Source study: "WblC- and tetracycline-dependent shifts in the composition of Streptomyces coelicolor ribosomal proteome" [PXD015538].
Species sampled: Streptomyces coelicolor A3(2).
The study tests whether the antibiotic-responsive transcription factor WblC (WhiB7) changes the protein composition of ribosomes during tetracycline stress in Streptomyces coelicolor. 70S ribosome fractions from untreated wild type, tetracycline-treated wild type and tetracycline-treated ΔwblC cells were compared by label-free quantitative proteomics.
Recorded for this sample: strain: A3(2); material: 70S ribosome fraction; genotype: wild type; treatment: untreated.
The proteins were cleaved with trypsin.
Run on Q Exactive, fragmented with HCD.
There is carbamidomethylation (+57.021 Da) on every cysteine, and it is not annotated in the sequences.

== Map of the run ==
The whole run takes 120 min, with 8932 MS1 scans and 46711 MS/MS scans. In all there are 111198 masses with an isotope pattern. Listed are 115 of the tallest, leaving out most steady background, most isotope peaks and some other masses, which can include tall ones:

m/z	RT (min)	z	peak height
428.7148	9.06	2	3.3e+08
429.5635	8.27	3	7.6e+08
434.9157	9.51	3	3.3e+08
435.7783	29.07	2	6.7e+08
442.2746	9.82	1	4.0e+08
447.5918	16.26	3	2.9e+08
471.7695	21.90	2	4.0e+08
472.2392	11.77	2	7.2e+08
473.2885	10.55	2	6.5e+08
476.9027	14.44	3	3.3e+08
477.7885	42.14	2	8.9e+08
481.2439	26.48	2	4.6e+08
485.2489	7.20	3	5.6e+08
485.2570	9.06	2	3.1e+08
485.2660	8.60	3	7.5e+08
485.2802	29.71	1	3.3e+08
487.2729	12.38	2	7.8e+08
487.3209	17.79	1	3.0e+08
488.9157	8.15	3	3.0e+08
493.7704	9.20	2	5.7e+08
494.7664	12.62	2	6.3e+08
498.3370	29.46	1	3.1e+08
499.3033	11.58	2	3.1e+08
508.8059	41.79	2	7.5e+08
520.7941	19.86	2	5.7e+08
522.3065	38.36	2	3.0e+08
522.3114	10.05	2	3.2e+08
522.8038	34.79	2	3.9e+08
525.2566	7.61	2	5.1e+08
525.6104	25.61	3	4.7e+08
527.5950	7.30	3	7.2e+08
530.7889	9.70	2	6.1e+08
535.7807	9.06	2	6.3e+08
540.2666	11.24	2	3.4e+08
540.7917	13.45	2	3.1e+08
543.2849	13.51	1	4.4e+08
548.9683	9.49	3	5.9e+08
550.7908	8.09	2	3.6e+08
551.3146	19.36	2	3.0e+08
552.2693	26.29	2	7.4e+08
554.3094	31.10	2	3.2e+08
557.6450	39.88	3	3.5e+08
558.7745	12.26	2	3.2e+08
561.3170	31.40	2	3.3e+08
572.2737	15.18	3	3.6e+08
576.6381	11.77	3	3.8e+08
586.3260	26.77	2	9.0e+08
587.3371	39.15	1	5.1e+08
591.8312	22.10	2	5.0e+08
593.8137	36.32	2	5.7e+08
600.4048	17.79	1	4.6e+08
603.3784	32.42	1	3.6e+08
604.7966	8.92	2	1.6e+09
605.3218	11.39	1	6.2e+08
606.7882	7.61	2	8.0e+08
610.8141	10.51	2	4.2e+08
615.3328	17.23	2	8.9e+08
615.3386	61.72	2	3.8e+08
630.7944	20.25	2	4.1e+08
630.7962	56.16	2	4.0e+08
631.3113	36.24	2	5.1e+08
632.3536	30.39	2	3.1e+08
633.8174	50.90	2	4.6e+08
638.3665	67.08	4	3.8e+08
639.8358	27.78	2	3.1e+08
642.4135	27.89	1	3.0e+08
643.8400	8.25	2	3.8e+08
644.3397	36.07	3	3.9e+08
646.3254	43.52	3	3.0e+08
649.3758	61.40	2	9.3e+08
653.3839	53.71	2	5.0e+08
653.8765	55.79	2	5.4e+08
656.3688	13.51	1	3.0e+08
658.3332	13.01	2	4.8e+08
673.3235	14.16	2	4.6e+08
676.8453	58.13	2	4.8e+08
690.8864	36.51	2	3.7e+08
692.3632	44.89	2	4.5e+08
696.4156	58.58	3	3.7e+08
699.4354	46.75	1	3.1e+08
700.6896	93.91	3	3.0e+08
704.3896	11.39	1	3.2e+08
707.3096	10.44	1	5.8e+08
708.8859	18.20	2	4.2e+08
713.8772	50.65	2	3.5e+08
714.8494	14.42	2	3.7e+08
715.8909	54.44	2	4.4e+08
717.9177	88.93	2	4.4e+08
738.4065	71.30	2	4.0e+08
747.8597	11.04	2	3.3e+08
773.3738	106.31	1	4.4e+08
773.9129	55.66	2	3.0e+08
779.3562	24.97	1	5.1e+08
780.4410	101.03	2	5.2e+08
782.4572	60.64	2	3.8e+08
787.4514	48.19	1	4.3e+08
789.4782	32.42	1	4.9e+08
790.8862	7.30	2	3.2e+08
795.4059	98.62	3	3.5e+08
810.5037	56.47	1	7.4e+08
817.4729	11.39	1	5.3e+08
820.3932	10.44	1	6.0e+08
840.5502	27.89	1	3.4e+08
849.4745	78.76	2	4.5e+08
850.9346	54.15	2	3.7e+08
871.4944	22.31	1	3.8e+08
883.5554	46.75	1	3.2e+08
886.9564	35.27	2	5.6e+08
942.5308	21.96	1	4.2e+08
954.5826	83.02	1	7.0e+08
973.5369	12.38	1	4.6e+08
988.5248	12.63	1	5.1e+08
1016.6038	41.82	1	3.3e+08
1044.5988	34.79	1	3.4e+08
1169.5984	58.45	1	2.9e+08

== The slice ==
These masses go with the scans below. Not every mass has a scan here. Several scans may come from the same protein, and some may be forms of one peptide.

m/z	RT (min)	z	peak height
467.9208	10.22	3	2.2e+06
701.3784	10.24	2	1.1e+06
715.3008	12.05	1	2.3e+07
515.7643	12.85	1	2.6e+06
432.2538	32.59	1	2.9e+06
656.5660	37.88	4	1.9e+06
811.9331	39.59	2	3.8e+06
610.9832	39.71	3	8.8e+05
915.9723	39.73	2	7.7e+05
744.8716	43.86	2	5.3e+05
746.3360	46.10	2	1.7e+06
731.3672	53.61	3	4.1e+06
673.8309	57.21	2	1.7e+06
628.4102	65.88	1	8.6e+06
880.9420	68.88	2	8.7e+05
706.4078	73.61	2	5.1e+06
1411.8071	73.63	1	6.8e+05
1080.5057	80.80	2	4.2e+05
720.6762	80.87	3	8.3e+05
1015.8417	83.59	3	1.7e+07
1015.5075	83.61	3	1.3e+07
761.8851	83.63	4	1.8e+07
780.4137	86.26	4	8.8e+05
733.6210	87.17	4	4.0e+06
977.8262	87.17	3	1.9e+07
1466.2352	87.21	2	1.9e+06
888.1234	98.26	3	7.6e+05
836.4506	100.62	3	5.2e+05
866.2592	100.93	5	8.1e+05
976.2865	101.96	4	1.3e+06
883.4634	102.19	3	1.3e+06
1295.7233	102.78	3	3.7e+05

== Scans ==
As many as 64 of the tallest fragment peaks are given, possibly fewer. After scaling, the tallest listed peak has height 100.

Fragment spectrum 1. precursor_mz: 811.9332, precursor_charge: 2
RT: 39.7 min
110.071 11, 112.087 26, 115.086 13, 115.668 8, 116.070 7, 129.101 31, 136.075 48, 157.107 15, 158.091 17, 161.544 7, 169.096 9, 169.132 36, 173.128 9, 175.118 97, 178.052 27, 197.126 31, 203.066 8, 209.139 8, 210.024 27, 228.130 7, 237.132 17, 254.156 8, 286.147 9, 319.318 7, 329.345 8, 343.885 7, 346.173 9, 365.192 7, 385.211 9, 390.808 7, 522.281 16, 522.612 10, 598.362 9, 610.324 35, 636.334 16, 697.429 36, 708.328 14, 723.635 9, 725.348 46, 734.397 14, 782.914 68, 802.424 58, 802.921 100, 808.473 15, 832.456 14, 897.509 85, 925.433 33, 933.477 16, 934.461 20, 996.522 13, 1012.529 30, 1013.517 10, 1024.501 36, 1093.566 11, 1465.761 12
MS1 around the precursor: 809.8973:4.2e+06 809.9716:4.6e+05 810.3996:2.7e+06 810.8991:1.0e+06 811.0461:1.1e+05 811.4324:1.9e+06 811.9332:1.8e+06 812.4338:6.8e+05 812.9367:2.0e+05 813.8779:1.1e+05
Explained peaks:
imm R-NH3	112.087
y1-H2O	157.107
y1-NH3	158.091
internal-VP-CO	169.132
y1	175.118
internal-VP	197.126
internal-VGA	228.130
b2-NH3	237.132
b2	254.156
y3-NH3	286.147
b3-NH3	365.192
y4-NH3	385.211
y6	598.362
b5	610.324
y7	697.429
b6-NH3	708.328
b6	725.348
parent-H2O^2	802.424
parent-NH3^2	802.921
y8-H2O	808.473
y9	897.509
b8	925.433
y10	1012.529
b9	1024.501
y14	1465.761
Matches: {"RPQLDDAEVPVVGAR as its M+1 isotope": "99%"}
Protein: DUF5926 domain-containing protein (SCO3974, Q93J33)

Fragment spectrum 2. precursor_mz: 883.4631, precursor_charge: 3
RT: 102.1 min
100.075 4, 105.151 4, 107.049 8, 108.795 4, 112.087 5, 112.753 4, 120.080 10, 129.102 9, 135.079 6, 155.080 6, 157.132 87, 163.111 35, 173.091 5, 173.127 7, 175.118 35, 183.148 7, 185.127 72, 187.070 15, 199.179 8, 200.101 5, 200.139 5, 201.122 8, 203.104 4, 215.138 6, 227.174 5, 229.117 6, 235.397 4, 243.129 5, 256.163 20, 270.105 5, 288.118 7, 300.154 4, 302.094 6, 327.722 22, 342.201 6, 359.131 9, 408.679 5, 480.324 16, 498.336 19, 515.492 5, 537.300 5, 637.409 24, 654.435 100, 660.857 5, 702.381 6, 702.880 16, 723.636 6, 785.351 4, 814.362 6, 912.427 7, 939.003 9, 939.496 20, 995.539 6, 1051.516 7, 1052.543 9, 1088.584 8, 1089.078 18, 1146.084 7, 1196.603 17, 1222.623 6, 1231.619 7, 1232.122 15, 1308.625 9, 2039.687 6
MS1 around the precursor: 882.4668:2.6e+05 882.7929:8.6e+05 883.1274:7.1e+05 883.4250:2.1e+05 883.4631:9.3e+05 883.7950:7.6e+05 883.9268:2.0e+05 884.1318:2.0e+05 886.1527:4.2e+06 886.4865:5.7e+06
Explained peaks:
imm R-NH3	112.087
imm F	120.080
internal-AT-H2O	155.080
a2	157.132
internal-AT	173.091
y1	175.118
b2	185.127
internal-DA	187.070
internal-LL-CO	199.179
internal-DL-CO	201.122
internal-LL	227.174
internal-DL	229.117
b3	256.163
internal-ATD-H2O	270.105
internal-ATD	288.118
internal-ADL	300.154
internal-DAD	302.094
y5^2	327.722
internal-DLL	342.201
internal-PLIR	480.324
y5-NH3	637.409
y5	654.435
y12^2	702.381
y12^2+i	702.880
y18^2	1052.543
y22-H2O^2	1222.623
y22^2	1231.619
y22^2+i	1232.122
Matches: {"ALATDADLLLMDESFSALDPLIRR as its M+2 isotope": "90%"}
Protein: Glycine betaine transport ATP-binding protein (opuAA, Q9RJ80)

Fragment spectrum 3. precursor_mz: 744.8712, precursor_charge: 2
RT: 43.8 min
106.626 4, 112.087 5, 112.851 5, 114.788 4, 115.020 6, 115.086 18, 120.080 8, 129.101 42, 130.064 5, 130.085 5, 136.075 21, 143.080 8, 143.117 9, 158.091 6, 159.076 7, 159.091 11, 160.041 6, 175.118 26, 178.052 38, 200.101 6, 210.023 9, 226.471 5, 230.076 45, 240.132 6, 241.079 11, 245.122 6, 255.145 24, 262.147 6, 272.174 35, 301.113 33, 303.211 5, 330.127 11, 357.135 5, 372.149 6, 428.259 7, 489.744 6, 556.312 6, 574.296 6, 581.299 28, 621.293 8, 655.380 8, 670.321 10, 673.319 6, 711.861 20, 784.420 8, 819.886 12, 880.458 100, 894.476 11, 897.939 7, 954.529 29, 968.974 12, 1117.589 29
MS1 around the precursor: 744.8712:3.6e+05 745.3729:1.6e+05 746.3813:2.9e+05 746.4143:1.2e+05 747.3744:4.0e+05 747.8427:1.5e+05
Explained peaks:
imm R-NH3	112.087
imm Y	136.075
y1-NH3	158.091
y1	175.118
b2	230.076
y2-NH3	255.145
y2	272.174
b3	301.113
b4	372.149
y4	428.259
y5	556.312
y6	655.380
y7	784.420
y9	954.529
y10	1117.589
Matches: {"DNAAYGLEVQGVPR": "99%"}
Protein: Glycine betaine transport ATP-binding protein (opuAA, Q9RJ80)

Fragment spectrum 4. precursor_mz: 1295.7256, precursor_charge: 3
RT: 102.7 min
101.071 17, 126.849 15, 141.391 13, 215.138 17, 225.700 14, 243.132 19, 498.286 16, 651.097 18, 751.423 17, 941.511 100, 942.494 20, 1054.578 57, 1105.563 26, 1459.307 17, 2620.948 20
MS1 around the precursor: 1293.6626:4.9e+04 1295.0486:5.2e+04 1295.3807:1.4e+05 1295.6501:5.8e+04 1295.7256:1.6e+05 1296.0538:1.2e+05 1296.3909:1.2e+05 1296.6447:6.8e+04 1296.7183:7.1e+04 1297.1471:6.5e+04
Explained peaks:
a2	215.138
b2	243.132
y8	941.511
y9	1054.578
Matches: {"ELVPAATVELTLRDGLPEGVPSVTLATVLPMAWPALR as its M+2 isotope": "60%"}
Protein: DUF5926 domain-containing protein (SCO3974, Q93J33), if the peptide is right

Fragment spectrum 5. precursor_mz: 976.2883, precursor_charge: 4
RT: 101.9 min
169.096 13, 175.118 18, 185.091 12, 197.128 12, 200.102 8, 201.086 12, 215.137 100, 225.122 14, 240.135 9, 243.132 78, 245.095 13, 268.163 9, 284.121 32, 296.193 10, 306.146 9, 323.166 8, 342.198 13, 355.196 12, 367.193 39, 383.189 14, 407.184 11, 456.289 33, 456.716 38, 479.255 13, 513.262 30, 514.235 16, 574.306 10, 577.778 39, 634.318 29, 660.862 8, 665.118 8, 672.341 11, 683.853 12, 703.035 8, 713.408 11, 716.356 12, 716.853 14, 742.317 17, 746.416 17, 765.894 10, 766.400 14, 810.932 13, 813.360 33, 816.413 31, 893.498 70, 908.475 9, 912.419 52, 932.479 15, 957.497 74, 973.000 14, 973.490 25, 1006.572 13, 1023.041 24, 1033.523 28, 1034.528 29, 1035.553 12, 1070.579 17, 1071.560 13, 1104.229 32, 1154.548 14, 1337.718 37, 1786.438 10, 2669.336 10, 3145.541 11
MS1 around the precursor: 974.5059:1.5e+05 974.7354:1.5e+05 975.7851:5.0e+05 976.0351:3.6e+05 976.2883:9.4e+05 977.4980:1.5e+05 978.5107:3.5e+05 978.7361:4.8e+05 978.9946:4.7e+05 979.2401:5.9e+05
Explained peaks:
y1	175.118
a2	215.137
b2-H2O	225.122
internal-PAA	240.135
b2	243.132
internal-VPA	268.163
internal-PEG	284.121
b3	342.198
internal-DGLP	383.189
y4	456.289
y8^2	479.255
y6	713.408
b14-NH3^2	746.416
y8-CH4SO	893.498
y8	957.497
b19-NH3^2	973.000
y9-CH4SO	1006.572
y9	1070.579
Matches: {"ELVPAATVELTLRDGLPEGVPSVTLATVLPM(+15.99)AWPALR as its M+3 isotope": "60%"}
Protein: DUF5926 domain-containing protein (SCO3974, Q93J33), if the peptide is right

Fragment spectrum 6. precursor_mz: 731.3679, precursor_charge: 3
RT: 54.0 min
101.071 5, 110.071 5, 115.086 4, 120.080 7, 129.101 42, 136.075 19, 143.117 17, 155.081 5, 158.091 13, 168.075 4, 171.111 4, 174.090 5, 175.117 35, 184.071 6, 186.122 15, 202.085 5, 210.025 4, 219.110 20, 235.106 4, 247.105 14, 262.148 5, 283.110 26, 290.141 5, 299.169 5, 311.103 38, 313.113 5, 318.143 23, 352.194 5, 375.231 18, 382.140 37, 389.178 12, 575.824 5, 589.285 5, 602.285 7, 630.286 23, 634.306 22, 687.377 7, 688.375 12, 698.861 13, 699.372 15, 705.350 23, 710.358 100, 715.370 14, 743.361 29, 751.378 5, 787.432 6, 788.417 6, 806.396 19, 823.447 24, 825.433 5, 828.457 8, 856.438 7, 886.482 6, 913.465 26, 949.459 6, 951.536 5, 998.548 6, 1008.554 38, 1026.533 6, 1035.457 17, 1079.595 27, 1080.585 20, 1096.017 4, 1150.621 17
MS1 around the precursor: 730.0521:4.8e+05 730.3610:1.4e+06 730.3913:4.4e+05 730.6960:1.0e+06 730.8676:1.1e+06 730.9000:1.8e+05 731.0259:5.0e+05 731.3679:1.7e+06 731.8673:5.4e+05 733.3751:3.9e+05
Explained peaks:
imm Q	101.071
y1-NH3	158.091
y1	175.117
y2	262.148
internal-GLQ	299.169
y3	375.231
a6	602.285
b6	630.286
y6	634.306
y7	705.350
a7	715.370
b7	743.361
y8	806.396
b8	856.438
b9	913.465
a10	998.548
b10-H2O	1008.554
b10	1026.533
y10	1035.457
Matches: {"RDDGSVLLGLQNDTASGDISR as its M+3 isotope": "98%"}
Protein: DUF5926 domain-containing protein (SCO3974, Q93J33)

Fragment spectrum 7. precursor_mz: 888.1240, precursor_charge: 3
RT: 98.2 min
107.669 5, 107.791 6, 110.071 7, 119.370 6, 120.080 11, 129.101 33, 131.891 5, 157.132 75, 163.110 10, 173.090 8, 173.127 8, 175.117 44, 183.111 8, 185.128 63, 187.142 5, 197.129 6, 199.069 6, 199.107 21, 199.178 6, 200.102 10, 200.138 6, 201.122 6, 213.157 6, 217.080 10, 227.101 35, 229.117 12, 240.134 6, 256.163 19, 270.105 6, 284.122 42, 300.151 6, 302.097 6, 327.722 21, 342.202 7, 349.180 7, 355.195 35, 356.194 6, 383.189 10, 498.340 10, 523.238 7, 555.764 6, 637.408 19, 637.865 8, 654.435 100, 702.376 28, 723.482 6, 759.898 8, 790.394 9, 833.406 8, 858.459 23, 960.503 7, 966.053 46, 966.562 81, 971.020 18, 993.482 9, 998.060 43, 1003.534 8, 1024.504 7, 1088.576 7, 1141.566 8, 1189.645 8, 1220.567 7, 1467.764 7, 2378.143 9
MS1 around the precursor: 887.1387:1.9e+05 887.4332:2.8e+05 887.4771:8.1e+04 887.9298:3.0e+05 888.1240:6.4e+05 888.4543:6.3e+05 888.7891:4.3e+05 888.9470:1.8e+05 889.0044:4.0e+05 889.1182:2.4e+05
Explained peaks:
imm F	120.080
a2	157.132
y1	175.117
b2	185.128
b3	256.163
internal-ADL	300.151
internal-DAD	302.097
y5^2	327.722
internal-DLL	342.202
y5-NH3	637.408
y11^2	637.865
y5	654.435
y12^2	702.376
y13^2	759.898
y14^2	833.406
Matches: {"ALATDADLLLM(+15.99)DESFSALDPLIRR": "90%"}
Protein: Glycine betaine transport ATP-binding protein (opuAA, Q9RJ80)

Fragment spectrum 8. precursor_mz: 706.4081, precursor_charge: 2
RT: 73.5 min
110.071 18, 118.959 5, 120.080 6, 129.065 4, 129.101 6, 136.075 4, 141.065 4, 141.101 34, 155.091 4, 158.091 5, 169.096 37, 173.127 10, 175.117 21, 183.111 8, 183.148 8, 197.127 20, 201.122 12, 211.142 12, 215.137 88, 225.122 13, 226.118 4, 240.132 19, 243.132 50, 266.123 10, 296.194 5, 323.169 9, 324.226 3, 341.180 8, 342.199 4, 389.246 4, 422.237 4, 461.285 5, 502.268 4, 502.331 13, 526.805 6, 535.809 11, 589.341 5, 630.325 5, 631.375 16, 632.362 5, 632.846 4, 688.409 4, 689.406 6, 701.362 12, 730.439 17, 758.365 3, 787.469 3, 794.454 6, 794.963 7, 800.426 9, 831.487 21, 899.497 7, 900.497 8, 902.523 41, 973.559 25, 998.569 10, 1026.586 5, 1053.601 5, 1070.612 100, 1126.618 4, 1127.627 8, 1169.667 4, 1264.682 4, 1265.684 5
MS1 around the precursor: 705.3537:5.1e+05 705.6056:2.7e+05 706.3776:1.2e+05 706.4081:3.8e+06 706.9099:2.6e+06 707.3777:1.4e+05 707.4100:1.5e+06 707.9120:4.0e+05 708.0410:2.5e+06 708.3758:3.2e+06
Explained peaks:
internal-PA-CO	141.101
y1-NH3	158.091
internal-PA	169.096
internal-TV-CO	173.127
y1	175.117
internal-TV-H2O	183.111
internal-VP	197.127
internal-TV	201.122
a2	215.137
b2-H2O	225.122
internal-PAA	240.132
b2	243.132
internal-PAAT	341.180
b3	342.199
y3	389.246
y4	502.331
y10-H2O^2	526.805
y10^2	535.809
y5	631.375
y6	730.439
y7	831.487
y8	902.523
y9	973.559
y10	1070.612
Matches: {"ELVPAATVELTLR": "99%"}
Protein: DUF5926 domain-containing protein (SCO3974, Q93J33)

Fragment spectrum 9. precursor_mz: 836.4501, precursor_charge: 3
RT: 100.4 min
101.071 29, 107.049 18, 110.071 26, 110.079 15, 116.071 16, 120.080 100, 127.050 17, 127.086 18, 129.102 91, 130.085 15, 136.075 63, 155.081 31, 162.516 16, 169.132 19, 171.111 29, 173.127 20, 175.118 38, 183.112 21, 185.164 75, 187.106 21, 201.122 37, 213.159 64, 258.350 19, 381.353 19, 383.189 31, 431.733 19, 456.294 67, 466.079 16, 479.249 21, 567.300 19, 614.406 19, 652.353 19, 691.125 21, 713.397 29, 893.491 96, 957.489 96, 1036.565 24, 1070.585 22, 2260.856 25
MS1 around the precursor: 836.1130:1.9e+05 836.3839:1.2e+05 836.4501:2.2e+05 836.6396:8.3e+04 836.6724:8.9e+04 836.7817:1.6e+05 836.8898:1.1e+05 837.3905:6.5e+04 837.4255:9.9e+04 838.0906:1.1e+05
Explained peaks:
y1	175.118
b4	383.189
y4	456.294
y8^2	479.249
y6	713.397
y8-CH4SO	893.491
y8	957.489
y9	1070.585
Matches: {"DGLPEGVPSVTLATVLPM(+15.99)AWPALR as its M+1 isotope": "85%"}
Protein: DUF5926 domain-containing protein (SCO3974, Q93J33)

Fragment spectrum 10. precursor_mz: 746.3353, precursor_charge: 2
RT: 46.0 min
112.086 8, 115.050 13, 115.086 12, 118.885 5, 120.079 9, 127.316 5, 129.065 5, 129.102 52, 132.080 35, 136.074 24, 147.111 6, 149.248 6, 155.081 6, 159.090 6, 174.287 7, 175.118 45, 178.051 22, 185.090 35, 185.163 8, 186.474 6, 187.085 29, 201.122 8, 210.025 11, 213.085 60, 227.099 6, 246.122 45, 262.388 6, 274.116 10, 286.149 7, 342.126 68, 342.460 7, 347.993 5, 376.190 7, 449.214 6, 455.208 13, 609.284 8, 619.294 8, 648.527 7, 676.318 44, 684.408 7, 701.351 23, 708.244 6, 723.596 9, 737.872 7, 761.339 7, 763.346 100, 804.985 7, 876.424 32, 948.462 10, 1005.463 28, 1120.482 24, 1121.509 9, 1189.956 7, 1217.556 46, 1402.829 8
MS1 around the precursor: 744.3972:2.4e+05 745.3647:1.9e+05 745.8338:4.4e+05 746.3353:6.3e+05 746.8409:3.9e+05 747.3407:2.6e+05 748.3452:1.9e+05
Explained peaks:
imm R-NH3	112.086
imm W	159.090
y1	175.118
a2	246.122
b2	274.116
y2-NH3	286.149
internal-PDE	342.126
internal-PDEL	455.208
y11^2	609.284
y5	619.294
y6	676.318
y7	763.346
y8	876.424
y9	1005.463
y10	1120.482
y11	1217.556
Matches: {"SWPDELSGGMQQR as its M+1 isotope": "99%"}
Protein: Glycine betaine transport ATP-binding protein (opuAA, Q9RJ80)

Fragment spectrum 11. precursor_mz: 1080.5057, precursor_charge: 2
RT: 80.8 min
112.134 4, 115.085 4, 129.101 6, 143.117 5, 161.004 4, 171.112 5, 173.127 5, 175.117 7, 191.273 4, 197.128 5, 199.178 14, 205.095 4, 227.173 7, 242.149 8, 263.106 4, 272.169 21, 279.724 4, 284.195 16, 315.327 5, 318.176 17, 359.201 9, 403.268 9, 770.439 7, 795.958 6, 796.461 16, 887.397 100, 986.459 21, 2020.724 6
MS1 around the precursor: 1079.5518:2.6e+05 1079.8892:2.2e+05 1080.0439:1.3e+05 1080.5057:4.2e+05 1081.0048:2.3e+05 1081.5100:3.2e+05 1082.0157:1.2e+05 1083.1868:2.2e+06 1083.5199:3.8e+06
Explained peaks:
internal-IG-CO	143.117
internal-IG	171.112
y1	175.117
internal-VP	197.128
a2	199.178
internal-GF	205.095
b2	227.173
y2	272.169
b3	284.195
internal-IGF	318.176
y3	359.201
y8	887.397
y9	986.459
Matches: {"LIGFLGDDEDVVPGVCDSPR": "90%"}
Protein: Glycine betaine transport ATP-binding protein (opuAA, Q9RJ80)

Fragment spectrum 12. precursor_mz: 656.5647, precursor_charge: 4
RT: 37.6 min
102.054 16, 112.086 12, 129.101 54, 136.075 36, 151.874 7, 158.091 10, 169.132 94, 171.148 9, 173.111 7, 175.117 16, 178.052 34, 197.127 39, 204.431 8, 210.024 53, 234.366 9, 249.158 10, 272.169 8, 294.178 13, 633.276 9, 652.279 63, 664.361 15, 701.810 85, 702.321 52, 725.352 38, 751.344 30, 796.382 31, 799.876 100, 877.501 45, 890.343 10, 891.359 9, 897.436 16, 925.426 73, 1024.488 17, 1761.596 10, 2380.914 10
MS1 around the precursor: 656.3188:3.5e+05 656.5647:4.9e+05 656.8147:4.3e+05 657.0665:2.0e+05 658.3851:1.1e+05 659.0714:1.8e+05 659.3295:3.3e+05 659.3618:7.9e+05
Explained peaks:
imm E	102.054
imm R-NH3	112.086
y1-NH3	158.091
internal-VP-CO	169.132
y1	175.117
internal-VP	197.127
y6	633.276
y12^2	652.279
y13^2	701.810
b6	725.352
y14^2	751.344
b7	796.382
y15^2	799.876
y8	890.343
a8	897.436
b8	925.426
b9	1024.488
Matches: {"RPQLDDAEVPVVGAREPCPCGSGR as its M+1 isotope": "90%"}
Protein: DUF5926 domain-containing protein (SCO3974, Q93J33)

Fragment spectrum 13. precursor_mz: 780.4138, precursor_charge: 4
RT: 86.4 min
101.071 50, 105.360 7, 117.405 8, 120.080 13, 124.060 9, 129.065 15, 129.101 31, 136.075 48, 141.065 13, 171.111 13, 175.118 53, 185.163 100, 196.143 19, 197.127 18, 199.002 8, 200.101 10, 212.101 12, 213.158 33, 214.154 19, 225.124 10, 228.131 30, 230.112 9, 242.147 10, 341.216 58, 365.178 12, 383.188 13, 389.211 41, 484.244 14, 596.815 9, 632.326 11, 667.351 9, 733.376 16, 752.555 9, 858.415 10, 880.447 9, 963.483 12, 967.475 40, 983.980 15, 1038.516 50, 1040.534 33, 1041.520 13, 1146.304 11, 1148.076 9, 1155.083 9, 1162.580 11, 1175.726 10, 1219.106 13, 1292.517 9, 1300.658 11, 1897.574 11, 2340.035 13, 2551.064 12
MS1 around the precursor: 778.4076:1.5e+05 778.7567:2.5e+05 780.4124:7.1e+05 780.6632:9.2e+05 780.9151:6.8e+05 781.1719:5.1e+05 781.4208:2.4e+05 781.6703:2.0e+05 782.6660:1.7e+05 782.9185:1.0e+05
Explained peaks:
imm Q	101.071
imm F	120.080
imm Y	136.075
internal-IG	171.111
y1	175.118
a2	185.163
internal-AQ	200.101
internal-GTA-H2O	212.101
b2	213.158
internal-QI-CO	214.154
internal-VQ	228.131
internal-GTA	230.112
internal-QI	242.147
b3	341.216
y3	389.211
y8^2	484.244
y5	632.326
y6	733.376
y7	880.447
y8	967.475
y9	1038.516
y18^2	1040.534
y11	1300.658
Matches: {"IVQIGTAQDILIRPANDYVASFTKDVDR": "90%"}
Protein: Glycine betaine transport ATP-binding protein (opuAA, Q9RJ80)

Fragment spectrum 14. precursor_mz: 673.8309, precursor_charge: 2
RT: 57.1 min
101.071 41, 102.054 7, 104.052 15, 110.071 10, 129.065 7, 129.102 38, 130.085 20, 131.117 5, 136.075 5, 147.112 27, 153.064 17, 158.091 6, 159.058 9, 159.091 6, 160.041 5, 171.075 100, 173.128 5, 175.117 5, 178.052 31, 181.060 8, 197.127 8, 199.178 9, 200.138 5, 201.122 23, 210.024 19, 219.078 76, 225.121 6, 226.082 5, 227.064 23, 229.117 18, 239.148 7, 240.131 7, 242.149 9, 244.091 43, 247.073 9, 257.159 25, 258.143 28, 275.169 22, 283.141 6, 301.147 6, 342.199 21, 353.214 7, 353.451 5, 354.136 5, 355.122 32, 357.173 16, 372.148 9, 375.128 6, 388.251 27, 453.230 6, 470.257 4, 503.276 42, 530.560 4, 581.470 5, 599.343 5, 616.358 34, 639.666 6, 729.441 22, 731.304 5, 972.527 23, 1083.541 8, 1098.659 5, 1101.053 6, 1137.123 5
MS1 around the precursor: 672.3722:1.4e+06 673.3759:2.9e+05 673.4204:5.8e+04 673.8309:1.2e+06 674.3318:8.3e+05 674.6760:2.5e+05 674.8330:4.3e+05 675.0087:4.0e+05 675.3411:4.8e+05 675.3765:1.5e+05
Explained peaks:
imm Q	101.071
imm M	104.052
y1-H2O	129.102
y1-NH3	130.085
y1	147.112
a2	219.078
b2	247.073
y2-H2O	257.159
y2-NH3	258.143
y2	275.169
internal-LLD	342.199
internal-DQL	357.173
internal-QDQ	372.148
b3	375.128
y3	388.251
internal-DQLL	470.257
y4	503.276
y5-NH3	599.343
y5	616.358
y6	729.441
b6	731.304
y8	972.527
y9-NH3	1083.541
Matches: {"DMQDQLLDLQK": "99%"}
Protein: Glycine betaine transport ATP-binding protein (opuAA, Q9RJ80)

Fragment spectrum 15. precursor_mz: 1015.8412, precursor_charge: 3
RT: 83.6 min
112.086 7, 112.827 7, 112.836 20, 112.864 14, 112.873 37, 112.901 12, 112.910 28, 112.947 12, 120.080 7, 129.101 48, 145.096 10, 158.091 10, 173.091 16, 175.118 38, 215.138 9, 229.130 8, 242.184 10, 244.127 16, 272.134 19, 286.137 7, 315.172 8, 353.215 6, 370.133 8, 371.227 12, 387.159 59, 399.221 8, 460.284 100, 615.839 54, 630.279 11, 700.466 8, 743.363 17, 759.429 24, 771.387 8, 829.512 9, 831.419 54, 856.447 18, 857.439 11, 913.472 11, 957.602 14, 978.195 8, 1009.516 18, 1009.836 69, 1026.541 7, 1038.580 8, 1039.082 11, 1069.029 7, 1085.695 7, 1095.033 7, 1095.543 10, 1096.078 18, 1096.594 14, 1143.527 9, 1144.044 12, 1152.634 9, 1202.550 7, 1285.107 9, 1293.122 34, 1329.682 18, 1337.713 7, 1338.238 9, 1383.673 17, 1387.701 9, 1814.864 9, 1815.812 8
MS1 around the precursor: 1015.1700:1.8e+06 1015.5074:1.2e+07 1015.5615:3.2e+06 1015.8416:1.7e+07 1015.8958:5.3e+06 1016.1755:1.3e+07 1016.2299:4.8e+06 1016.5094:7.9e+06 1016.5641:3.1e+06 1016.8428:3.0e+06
Explained peaks:
imm R-NH3	112.086
internal-TA-CO	145.096
y1-NH3	158.091
internal-TA	173.091
y1	175.118
internal-TL	215.138
y2-NH3	229.130
internal-GSV	244.127
b2	272.134
internal-GDI	286.137
b3-NH3	370.133
b3	387.159
y4	460.284
y11^2	615.839
b6	630.279
b7	743.363
y7	759.429
y16^2	831.419
b8	856.447
b9	913.472
parent-NH3^3	1009.836
b10	1026.541
y21^2	1095.033
y21^2+i	1095.543
b25^2	1293.122
y26^2	1329.682
b13	1383.673
Matches: {"RDDGSVLLGLQNDTASGDISRDLADTLAR as its M+1 isotope": "90%"}
Protein: DUF5926 domain-containing protein (SCO3974, Q93J33)

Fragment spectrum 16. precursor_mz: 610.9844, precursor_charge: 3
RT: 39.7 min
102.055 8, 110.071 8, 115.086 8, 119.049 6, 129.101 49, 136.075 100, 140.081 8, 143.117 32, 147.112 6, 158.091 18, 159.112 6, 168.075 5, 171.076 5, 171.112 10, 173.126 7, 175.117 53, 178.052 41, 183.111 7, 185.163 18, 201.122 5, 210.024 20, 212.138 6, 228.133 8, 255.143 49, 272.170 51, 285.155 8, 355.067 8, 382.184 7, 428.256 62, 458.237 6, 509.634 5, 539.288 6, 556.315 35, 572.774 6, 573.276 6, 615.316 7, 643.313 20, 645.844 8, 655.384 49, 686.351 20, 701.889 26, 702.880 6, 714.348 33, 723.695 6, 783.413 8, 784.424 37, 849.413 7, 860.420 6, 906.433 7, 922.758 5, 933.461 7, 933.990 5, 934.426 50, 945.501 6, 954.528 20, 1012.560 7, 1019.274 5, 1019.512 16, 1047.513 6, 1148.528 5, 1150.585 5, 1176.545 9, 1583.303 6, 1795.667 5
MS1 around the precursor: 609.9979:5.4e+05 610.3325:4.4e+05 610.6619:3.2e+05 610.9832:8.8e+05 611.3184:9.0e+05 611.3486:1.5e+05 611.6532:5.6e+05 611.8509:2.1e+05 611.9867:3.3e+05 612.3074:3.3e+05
Compared with scan 3, the neutral mass is about 342.20 Da heavier. The peaks in common include scan 3's y1, y2, y4, y5, y6, y7 and y9. Shifted by that mass: that scan's b3 to 643.313 (b6 here), b4 to 714.348 (b7 here).
Explained peaks:
imm E	102.055
imm Y	136.075
internal-GL-CO	143.117
y1-NH3	158.091
a2	159.112
internal-GL	171.112
y1	175.117
internal-VQ	228.133
y2-NH3	255.143
y2	272.170
internal-VQG	285.155
y4	428.256
y5-NH3	539.288
y5	556.315
a6	615.316
b6	643.313
y6	655.384
a7	686.351
b7	714.348
y7	784.424
a9	906.433
b9	934.426
y9	954.528
a10	1019.512
b10	1047.513
b11	1176.545
Matches: {"SVRDNAAYGLEVQGVPR": "99%"}
Protein: Glycine betaine transport ATP-binding protein (opuAA, Q9RJ80)

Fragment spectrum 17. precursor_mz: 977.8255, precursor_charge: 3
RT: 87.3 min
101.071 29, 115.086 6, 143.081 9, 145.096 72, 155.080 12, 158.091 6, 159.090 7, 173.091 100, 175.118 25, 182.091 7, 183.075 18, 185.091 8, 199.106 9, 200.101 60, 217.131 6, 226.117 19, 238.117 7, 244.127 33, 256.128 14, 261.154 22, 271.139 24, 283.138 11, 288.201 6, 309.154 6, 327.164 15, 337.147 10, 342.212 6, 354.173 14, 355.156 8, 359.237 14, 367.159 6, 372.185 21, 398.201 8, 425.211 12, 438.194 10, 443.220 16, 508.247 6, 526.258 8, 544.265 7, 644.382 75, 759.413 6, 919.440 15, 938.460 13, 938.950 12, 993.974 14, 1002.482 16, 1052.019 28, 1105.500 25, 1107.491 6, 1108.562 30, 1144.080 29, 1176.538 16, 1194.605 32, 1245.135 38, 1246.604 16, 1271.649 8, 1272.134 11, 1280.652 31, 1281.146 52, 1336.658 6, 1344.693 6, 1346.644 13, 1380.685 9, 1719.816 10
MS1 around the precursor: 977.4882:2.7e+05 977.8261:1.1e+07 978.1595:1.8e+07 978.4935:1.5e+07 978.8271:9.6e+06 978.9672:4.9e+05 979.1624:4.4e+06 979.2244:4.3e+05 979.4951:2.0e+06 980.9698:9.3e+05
Explained peaks:
imm Q	101.071
internal-AA-CO	115.086
internal-AA	143.081
a2	145.096
b2-H2O	155.080
y1-NH3	158.091
imm W	159.090
b2	173.091
y1	175.118
internal-AQ	200.101
b3-H2O	226.117
b3	244.127
internal-AAQ	271.139
y2	288.201
y3-NH3	342.212
b4-H2O	354.173
b4-NH3	355.156
y3	359.237
b4	372.185
b5-H2O	425.211
b5	443.220
b6-H2O	526.258
b6	544.265
y5	644.382
y6	759.413
y7	919.440
y16^2	938.460
y17-NH3^2	993.974
y17^2	1002.482
y18^2	1052.019
y9	1105.500
y19^2	1108.562
y20^2	1144.080
y10	1176.538
y21^2	1194.605
y22^2	1245.135
y23-H2O^2	1271.649
y23-NH3^2	1272.134
y23^2	1280.652
y23^2+i	1281.146
y12	1346.644
y15	1719.816
Matches: {"TAAQATTALVQRPFEGLAGECDWVALR": "99%"}
Protein: DUF5926 domain-containing protein (SCO3974, Q93J33)

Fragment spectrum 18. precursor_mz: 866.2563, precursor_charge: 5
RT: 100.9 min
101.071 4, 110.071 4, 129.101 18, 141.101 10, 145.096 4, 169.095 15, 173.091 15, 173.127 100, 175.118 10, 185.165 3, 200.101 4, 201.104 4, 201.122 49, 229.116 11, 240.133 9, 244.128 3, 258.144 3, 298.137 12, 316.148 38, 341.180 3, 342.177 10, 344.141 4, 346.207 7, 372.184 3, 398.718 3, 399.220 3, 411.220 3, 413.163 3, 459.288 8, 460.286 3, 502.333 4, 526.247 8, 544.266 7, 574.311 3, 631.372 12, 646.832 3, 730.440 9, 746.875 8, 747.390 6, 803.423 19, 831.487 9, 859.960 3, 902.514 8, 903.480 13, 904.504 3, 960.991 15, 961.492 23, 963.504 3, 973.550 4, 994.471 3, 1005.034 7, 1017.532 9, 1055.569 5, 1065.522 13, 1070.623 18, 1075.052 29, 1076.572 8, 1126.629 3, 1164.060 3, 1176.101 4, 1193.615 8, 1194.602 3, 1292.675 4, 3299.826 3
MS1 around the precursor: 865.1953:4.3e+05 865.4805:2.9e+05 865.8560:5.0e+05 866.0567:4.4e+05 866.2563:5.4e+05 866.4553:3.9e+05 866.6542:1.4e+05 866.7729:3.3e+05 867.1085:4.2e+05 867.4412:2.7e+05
Explained peaks:
imm Q	101.071
a2	145.096
b2	173.091
y1	175.118
b3	244.128
b4	372.184
y4	502.333
b6	544.266
y5	631.372
y6	730.440
y7	831.487
y8	902.514
y9	973.550
y10	1070.623
b13-NH3	1292.675
Matches: {"TAAQATTALVQRPFEGLAGECDWVALRELVPAATVELTLR as its M+3 isotope": "80%", "TAAQATTALVQ(+0.98)RPFEGLAGECDWVALRELVPAATVELTLR as its M+2 isotope": "5%"}
Protein: DUF5926 domain-containing protein (SCO3974, Q93J33)

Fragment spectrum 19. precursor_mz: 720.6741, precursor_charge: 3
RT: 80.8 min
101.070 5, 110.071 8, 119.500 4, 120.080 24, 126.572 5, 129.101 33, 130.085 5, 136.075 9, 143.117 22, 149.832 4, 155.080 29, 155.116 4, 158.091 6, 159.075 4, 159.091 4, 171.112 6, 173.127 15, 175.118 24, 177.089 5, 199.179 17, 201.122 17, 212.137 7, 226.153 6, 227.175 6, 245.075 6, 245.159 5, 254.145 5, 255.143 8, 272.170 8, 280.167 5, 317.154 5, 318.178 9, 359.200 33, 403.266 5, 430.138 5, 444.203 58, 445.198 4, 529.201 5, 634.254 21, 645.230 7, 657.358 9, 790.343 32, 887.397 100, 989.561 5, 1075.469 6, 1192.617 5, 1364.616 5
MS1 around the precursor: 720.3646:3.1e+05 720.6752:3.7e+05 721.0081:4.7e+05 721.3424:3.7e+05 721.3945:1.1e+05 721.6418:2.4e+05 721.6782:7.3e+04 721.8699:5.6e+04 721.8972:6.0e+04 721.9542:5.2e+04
The same neutral mass as scan 11, in a different charge state and at about the same time. Shared peaks include that scan's b2, y1, y2, y3 and y8.
Explained peaks:
imm F	120.080
internal-IG-CO	143.117
internal-PG	155.080
y1-NH3	158.091
internal-IG	171.112
y1	175.118
a2	199.179
b2	227.175
internal-DE	245.075
internal-VPG	254.145
y2-NH3	255.143
y2	272.170
internal-IGF	318.178
y3	359.200
y8^2	444.203
internal-PGVCD	529.201
y5	634.254
y7	790.343
y8	887.397
b10	1075.469
Matches: {"LIGFLGDDEDVVPGVCDSPR": "90%"}
Protein: Glycine betaine transport ATP-binding protein (opuAA, Q9RJ80)

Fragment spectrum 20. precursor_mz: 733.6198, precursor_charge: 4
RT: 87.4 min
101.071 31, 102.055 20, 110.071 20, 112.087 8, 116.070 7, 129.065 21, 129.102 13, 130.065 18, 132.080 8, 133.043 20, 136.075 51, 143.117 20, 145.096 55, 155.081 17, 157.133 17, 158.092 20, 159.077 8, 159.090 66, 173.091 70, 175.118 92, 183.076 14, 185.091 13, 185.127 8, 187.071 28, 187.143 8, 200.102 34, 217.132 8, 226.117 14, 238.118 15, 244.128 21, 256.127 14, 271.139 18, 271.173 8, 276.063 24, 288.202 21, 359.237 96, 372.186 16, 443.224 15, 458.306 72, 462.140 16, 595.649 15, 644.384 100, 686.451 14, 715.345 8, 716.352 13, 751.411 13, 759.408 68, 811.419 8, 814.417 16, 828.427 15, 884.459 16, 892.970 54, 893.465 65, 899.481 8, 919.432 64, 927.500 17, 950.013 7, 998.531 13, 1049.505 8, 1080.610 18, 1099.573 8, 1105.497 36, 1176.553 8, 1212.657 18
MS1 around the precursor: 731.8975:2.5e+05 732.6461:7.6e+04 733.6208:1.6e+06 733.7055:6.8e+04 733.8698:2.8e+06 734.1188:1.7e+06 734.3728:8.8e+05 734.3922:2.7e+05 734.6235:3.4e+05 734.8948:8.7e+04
The same neutral mass as scan 17, at another charge and at about the same time. Shared peaks include scan 17's b5, y1, y2, y3, y5, y6, y7 and y9.
Explained peaks:
imm Q	101.071
imm E	102.055
imm R-NH3	112.087
internal-AG	129.065
imm C(cam)	133.043
a2	145.096
b2-H2O	155.081
internal-AL-CO	157.133
y1-NH3	158.092
internal-EG-CO	159.077
imm W	159.090
b2	173.091
y1	175.118
internal-AL	185.127
internal-EG	187.071
internal-AQ	200.102
b3-H2O	226.117
b3	244.128
internal-AAQ	271.139
y2-NH3	271.173
internal-CD	276.063
y2	288.202
y3	359.237
b4	372.186
b5	443.224
y4	458.306
internal-CDW	462.140
y5	644.384
b8	716.352
y6	759.408
b9-H2O	811.419
y7	919.432
y9	1105.497
b12	1212.657
Matches: {"TAAQATTALVQRPFEGLAGECDWVALR": "99%"}
Protein: DUF5926 domain-containing protein (SCO3974, Q93J33)

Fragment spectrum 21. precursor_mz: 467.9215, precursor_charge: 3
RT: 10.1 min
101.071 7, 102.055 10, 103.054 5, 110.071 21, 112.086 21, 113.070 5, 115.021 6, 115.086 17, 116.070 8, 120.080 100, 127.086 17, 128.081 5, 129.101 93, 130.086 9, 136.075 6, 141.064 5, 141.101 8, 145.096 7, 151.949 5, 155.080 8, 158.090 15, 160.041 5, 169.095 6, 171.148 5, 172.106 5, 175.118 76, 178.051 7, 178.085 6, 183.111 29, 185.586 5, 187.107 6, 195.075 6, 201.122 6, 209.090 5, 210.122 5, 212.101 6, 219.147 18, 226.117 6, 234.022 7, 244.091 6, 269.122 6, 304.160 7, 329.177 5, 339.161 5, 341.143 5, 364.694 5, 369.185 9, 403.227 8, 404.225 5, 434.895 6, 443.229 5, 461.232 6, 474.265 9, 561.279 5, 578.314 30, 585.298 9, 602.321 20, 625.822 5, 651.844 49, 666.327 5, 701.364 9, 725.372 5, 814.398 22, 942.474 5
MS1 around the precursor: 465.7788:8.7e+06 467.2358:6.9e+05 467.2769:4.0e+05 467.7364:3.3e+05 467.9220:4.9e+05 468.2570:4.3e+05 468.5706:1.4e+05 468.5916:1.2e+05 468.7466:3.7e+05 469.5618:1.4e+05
Explained peaks:
imm Q	101.071
imm E	102.055
imm R-NH3	112.086
imm F	120.080
y1-NH3	158.090
y1	175.118
a2	219.147
internal-DQ	244.091
b3	304.160
internal-PDQ	341.143
y3	403.227
y4	474.265
y10^2	578.314
y5-NH3	585.298
y5	602.321
y11^2	651.844
y7	814.398
Matches: {"VFGRKPDQAVER": "99%"}
Protein: Glycine betaine transport ATP-binding protein (opuAA, Q9RJ80)

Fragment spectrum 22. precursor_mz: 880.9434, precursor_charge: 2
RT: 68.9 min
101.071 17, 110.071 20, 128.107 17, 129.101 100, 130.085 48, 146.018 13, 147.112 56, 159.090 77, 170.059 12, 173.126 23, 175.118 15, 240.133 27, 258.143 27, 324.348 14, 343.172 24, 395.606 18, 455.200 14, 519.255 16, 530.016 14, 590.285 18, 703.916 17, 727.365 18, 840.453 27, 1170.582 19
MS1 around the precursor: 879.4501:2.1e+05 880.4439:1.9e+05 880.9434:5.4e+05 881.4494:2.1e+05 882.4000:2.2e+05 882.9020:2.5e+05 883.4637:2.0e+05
Explained peaks:
y1-H2O	129.101
y1-NH3	130.085
y1	147.112
imm W	159.090
y2-H2O	258.143
b3	343.172
y4	519.255
y5	590.285
b7	727.365
b8	840.453
b11	1170.582
Matches: {"RADEALALCGLAGWEK as its M+1 isotope": "90%"}
Protein: Glycine betaine transport ATP-binding protein (opuAA, Q9RJ80)

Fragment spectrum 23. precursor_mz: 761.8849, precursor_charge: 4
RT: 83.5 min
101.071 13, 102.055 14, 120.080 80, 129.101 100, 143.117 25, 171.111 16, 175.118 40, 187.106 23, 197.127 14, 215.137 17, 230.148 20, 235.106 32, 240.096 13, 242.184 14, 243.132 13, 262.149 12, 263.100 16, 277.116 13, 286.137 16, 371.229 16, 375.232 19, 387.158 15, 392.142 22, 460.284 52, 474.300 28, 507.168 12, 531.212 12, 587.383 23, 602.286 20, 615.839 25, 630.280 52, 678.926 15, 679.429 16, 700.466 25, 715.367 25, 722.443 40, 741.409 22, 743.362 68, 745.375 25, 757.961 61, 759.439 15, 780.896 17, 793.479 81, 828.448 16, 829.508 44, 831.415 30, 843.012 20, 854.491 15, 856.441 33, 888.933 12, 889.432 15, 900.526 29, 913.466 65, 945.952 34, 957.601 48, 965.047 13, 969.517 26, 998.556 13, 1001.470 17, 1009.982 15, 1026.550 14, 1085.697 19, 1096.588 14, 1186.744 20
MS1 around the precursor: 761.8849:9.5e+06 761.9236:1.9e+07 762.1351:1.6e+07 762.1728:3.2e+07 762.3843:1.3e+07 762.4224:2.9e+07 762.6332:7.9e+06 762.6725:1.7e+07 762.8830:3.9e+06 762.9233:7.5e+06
Explained peaks:
imm Q	101.071
y1	175.118
internal-GDI	286.137
b3	387.158
y4	460.284
b5	531.212
a6	602.286
y11^2	615.839
b6	630.280
a7	715.367
b7	743.362
y14^2	745.375
y15^2	780.896
a8	828.448
y16^2	831.415
b8	856.441
y17^2	888.933
y17^2+i	889.432
b9	913.466
y18^2	945.952
a10	998.556
y19-NH3^2	1001.470
y19^2	1009.982
b10	1026.550
Matches: {"RDDGSVLLGLQNDTASGDISRDLADTLAR": "99%"}
Protein: DUF5926 domain-containing protein (SCO3974, Q93J33)
Likely also present: LKELEQIDFEDVAASGLTKKELLVLSR, charge 4, m/z 761.92; its peaks: b2 242.184, y2 262.149, y3 375.232, y4 474.300, y5 587.383, y6 700.466, b6 741.409, y7 829.508, b7 854.491, y8 957.601, b8 969.517, y9 1085.697, y10 1186.744

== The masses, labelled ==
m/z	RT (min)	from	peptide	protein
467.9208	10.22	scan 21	VFGRKPDQAVER	opuAA
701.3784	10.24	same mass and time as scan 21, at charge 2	VFGRKPDQAVER	opuAA
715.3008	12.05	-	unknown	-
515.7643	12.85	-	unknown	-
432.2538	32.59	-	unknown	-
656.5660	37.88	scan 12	RPQLDDAEVPVVGAREPCPCGSGR as its M+1 isotope	DUF5926 domain-containing protein (Q93J33)
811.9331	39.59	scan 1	RPQLDDAEVPVVGAR as its M+1 isotope	DUF5926 domain-containing protein (Q93J33)
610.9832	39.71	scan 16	SVRDNAAYGLEVQGVPR	opuAA
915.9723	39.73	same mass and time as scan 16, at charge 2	SVRDNAAYGLEVQGVPR	opuAA
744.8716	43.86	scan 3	DNAAYGLEVQGVPR	opuAA
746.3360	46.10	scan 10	SWPDELSGGMQQR as its M+1 isotope	opuAA
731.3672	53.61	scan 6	RDDGSVLLGLQNDTASGDISR as its M+3 isotope	DUF5926 domain-containing protein (Q93J33)
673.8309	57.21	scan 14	DMQDQLLDLQK	opuAA
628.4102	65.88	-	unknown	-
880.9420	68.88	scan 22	RADEALALCGLAGWEK as its M+1 isotope	opuAA
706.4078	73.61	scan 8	ELVPAATVELTLR	DUF5926 domain-containing protein (Q93J33)
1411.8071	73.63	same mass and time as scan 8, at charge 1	ELVPAATVELTLR	DUF5926 domain-containing protein (Q93J33)
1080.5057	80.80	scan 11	LIGFLGDDEDVVPGVCDSPR	opuAA
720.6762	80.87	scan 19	LIGFLGDDEDVVPGVCDSPR	opuAA
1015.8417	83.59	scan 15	RDDGSVLLGLQNDTASGDISRDLADTLAR as its M+1 isotope	DUF5926 domain-containing protein (Q93J33)
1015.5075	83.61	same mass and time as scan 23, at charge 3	RDDGSVLLGLQNDTASGDISRDLADTLAR	DUF5926 domain-containing protein (Q93J33)
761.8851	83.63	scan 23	RDDGSVLLGLQNDTASGDISRDLADTLAR	DUF5926 domain-containing protein (Q93J33)
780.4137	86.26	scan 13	IVQIGTAQDILIRPANDYVASFTKDVDR	opuAA
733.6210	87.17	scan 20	TAAQATTALVQRPFEGLAGECDWVALR	DUF5926 domain-containing protein (Q93J33)
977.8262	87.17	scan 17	TAAQATTALVQRPFEGLAGECDWVALR	DUF5926 domain-containing protein (Q93J33)
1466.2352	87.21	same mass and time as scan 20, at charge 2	TAAQATTALVQRPFEGLAGECDWVALR	DUF5926 domain-containing protein (Q93J33)
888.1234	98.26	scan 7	ALATDADLLLM(+15.99)DESFSALDPLIRR	opuAA
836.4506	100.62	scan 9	DGLPEGVPSVTLATVLPM(+15.99)AWPALR as its M+1 isotope	DUF5926 domain-containing protein (Q93J33)
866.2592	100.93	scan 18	TAAQATTALVQRPFEGLAGECDWVALRELVPAATVELTLR as its M+3 isotope (uncertain)	DUF5926 domain-containing protein (Q93J33)
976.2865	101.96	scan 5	ELVPAATVELTLRDGLPEGVPSVTLATVLPM(+15.99)AWPALR as its M+3 isotope (uncertain)	DUF5926 domain-containing protein (Q93J33), if the peptide is right
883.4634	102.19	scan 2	ALATDADLLLMDESFSALDPLIRR as its M+2 isotope	opuAA
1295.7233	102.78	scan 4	ELVPAATVELTLRDGLPEGVPSVTLATVLPMAWPALR as its M+2 isotope (uncertain)	DUF5926 domain-containing protein (Q93J33), if the peptide is right

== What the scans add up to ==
- Scans 1, 6, 8, 9, 12, 15, 17, 18, 20 and 23: 8 peptides of DUF5926 domain-containing protein (SCO3974, Q93J33). These scans cover residues 12-35 and 44-136 of its 321 residues. Scans 4 and 5 may belong here too.
- Scans 2, 3, 7, 10, 11, 13, 14, 16, 19, 21 and 22: 9 peptides of Glycine betaine transport ATP-binding protein (opuAA, Q9RJ80). These scans cover residues 13-24, 122-138, 144-172, 178-212, 243-270 and 334-353 of its 364 residues.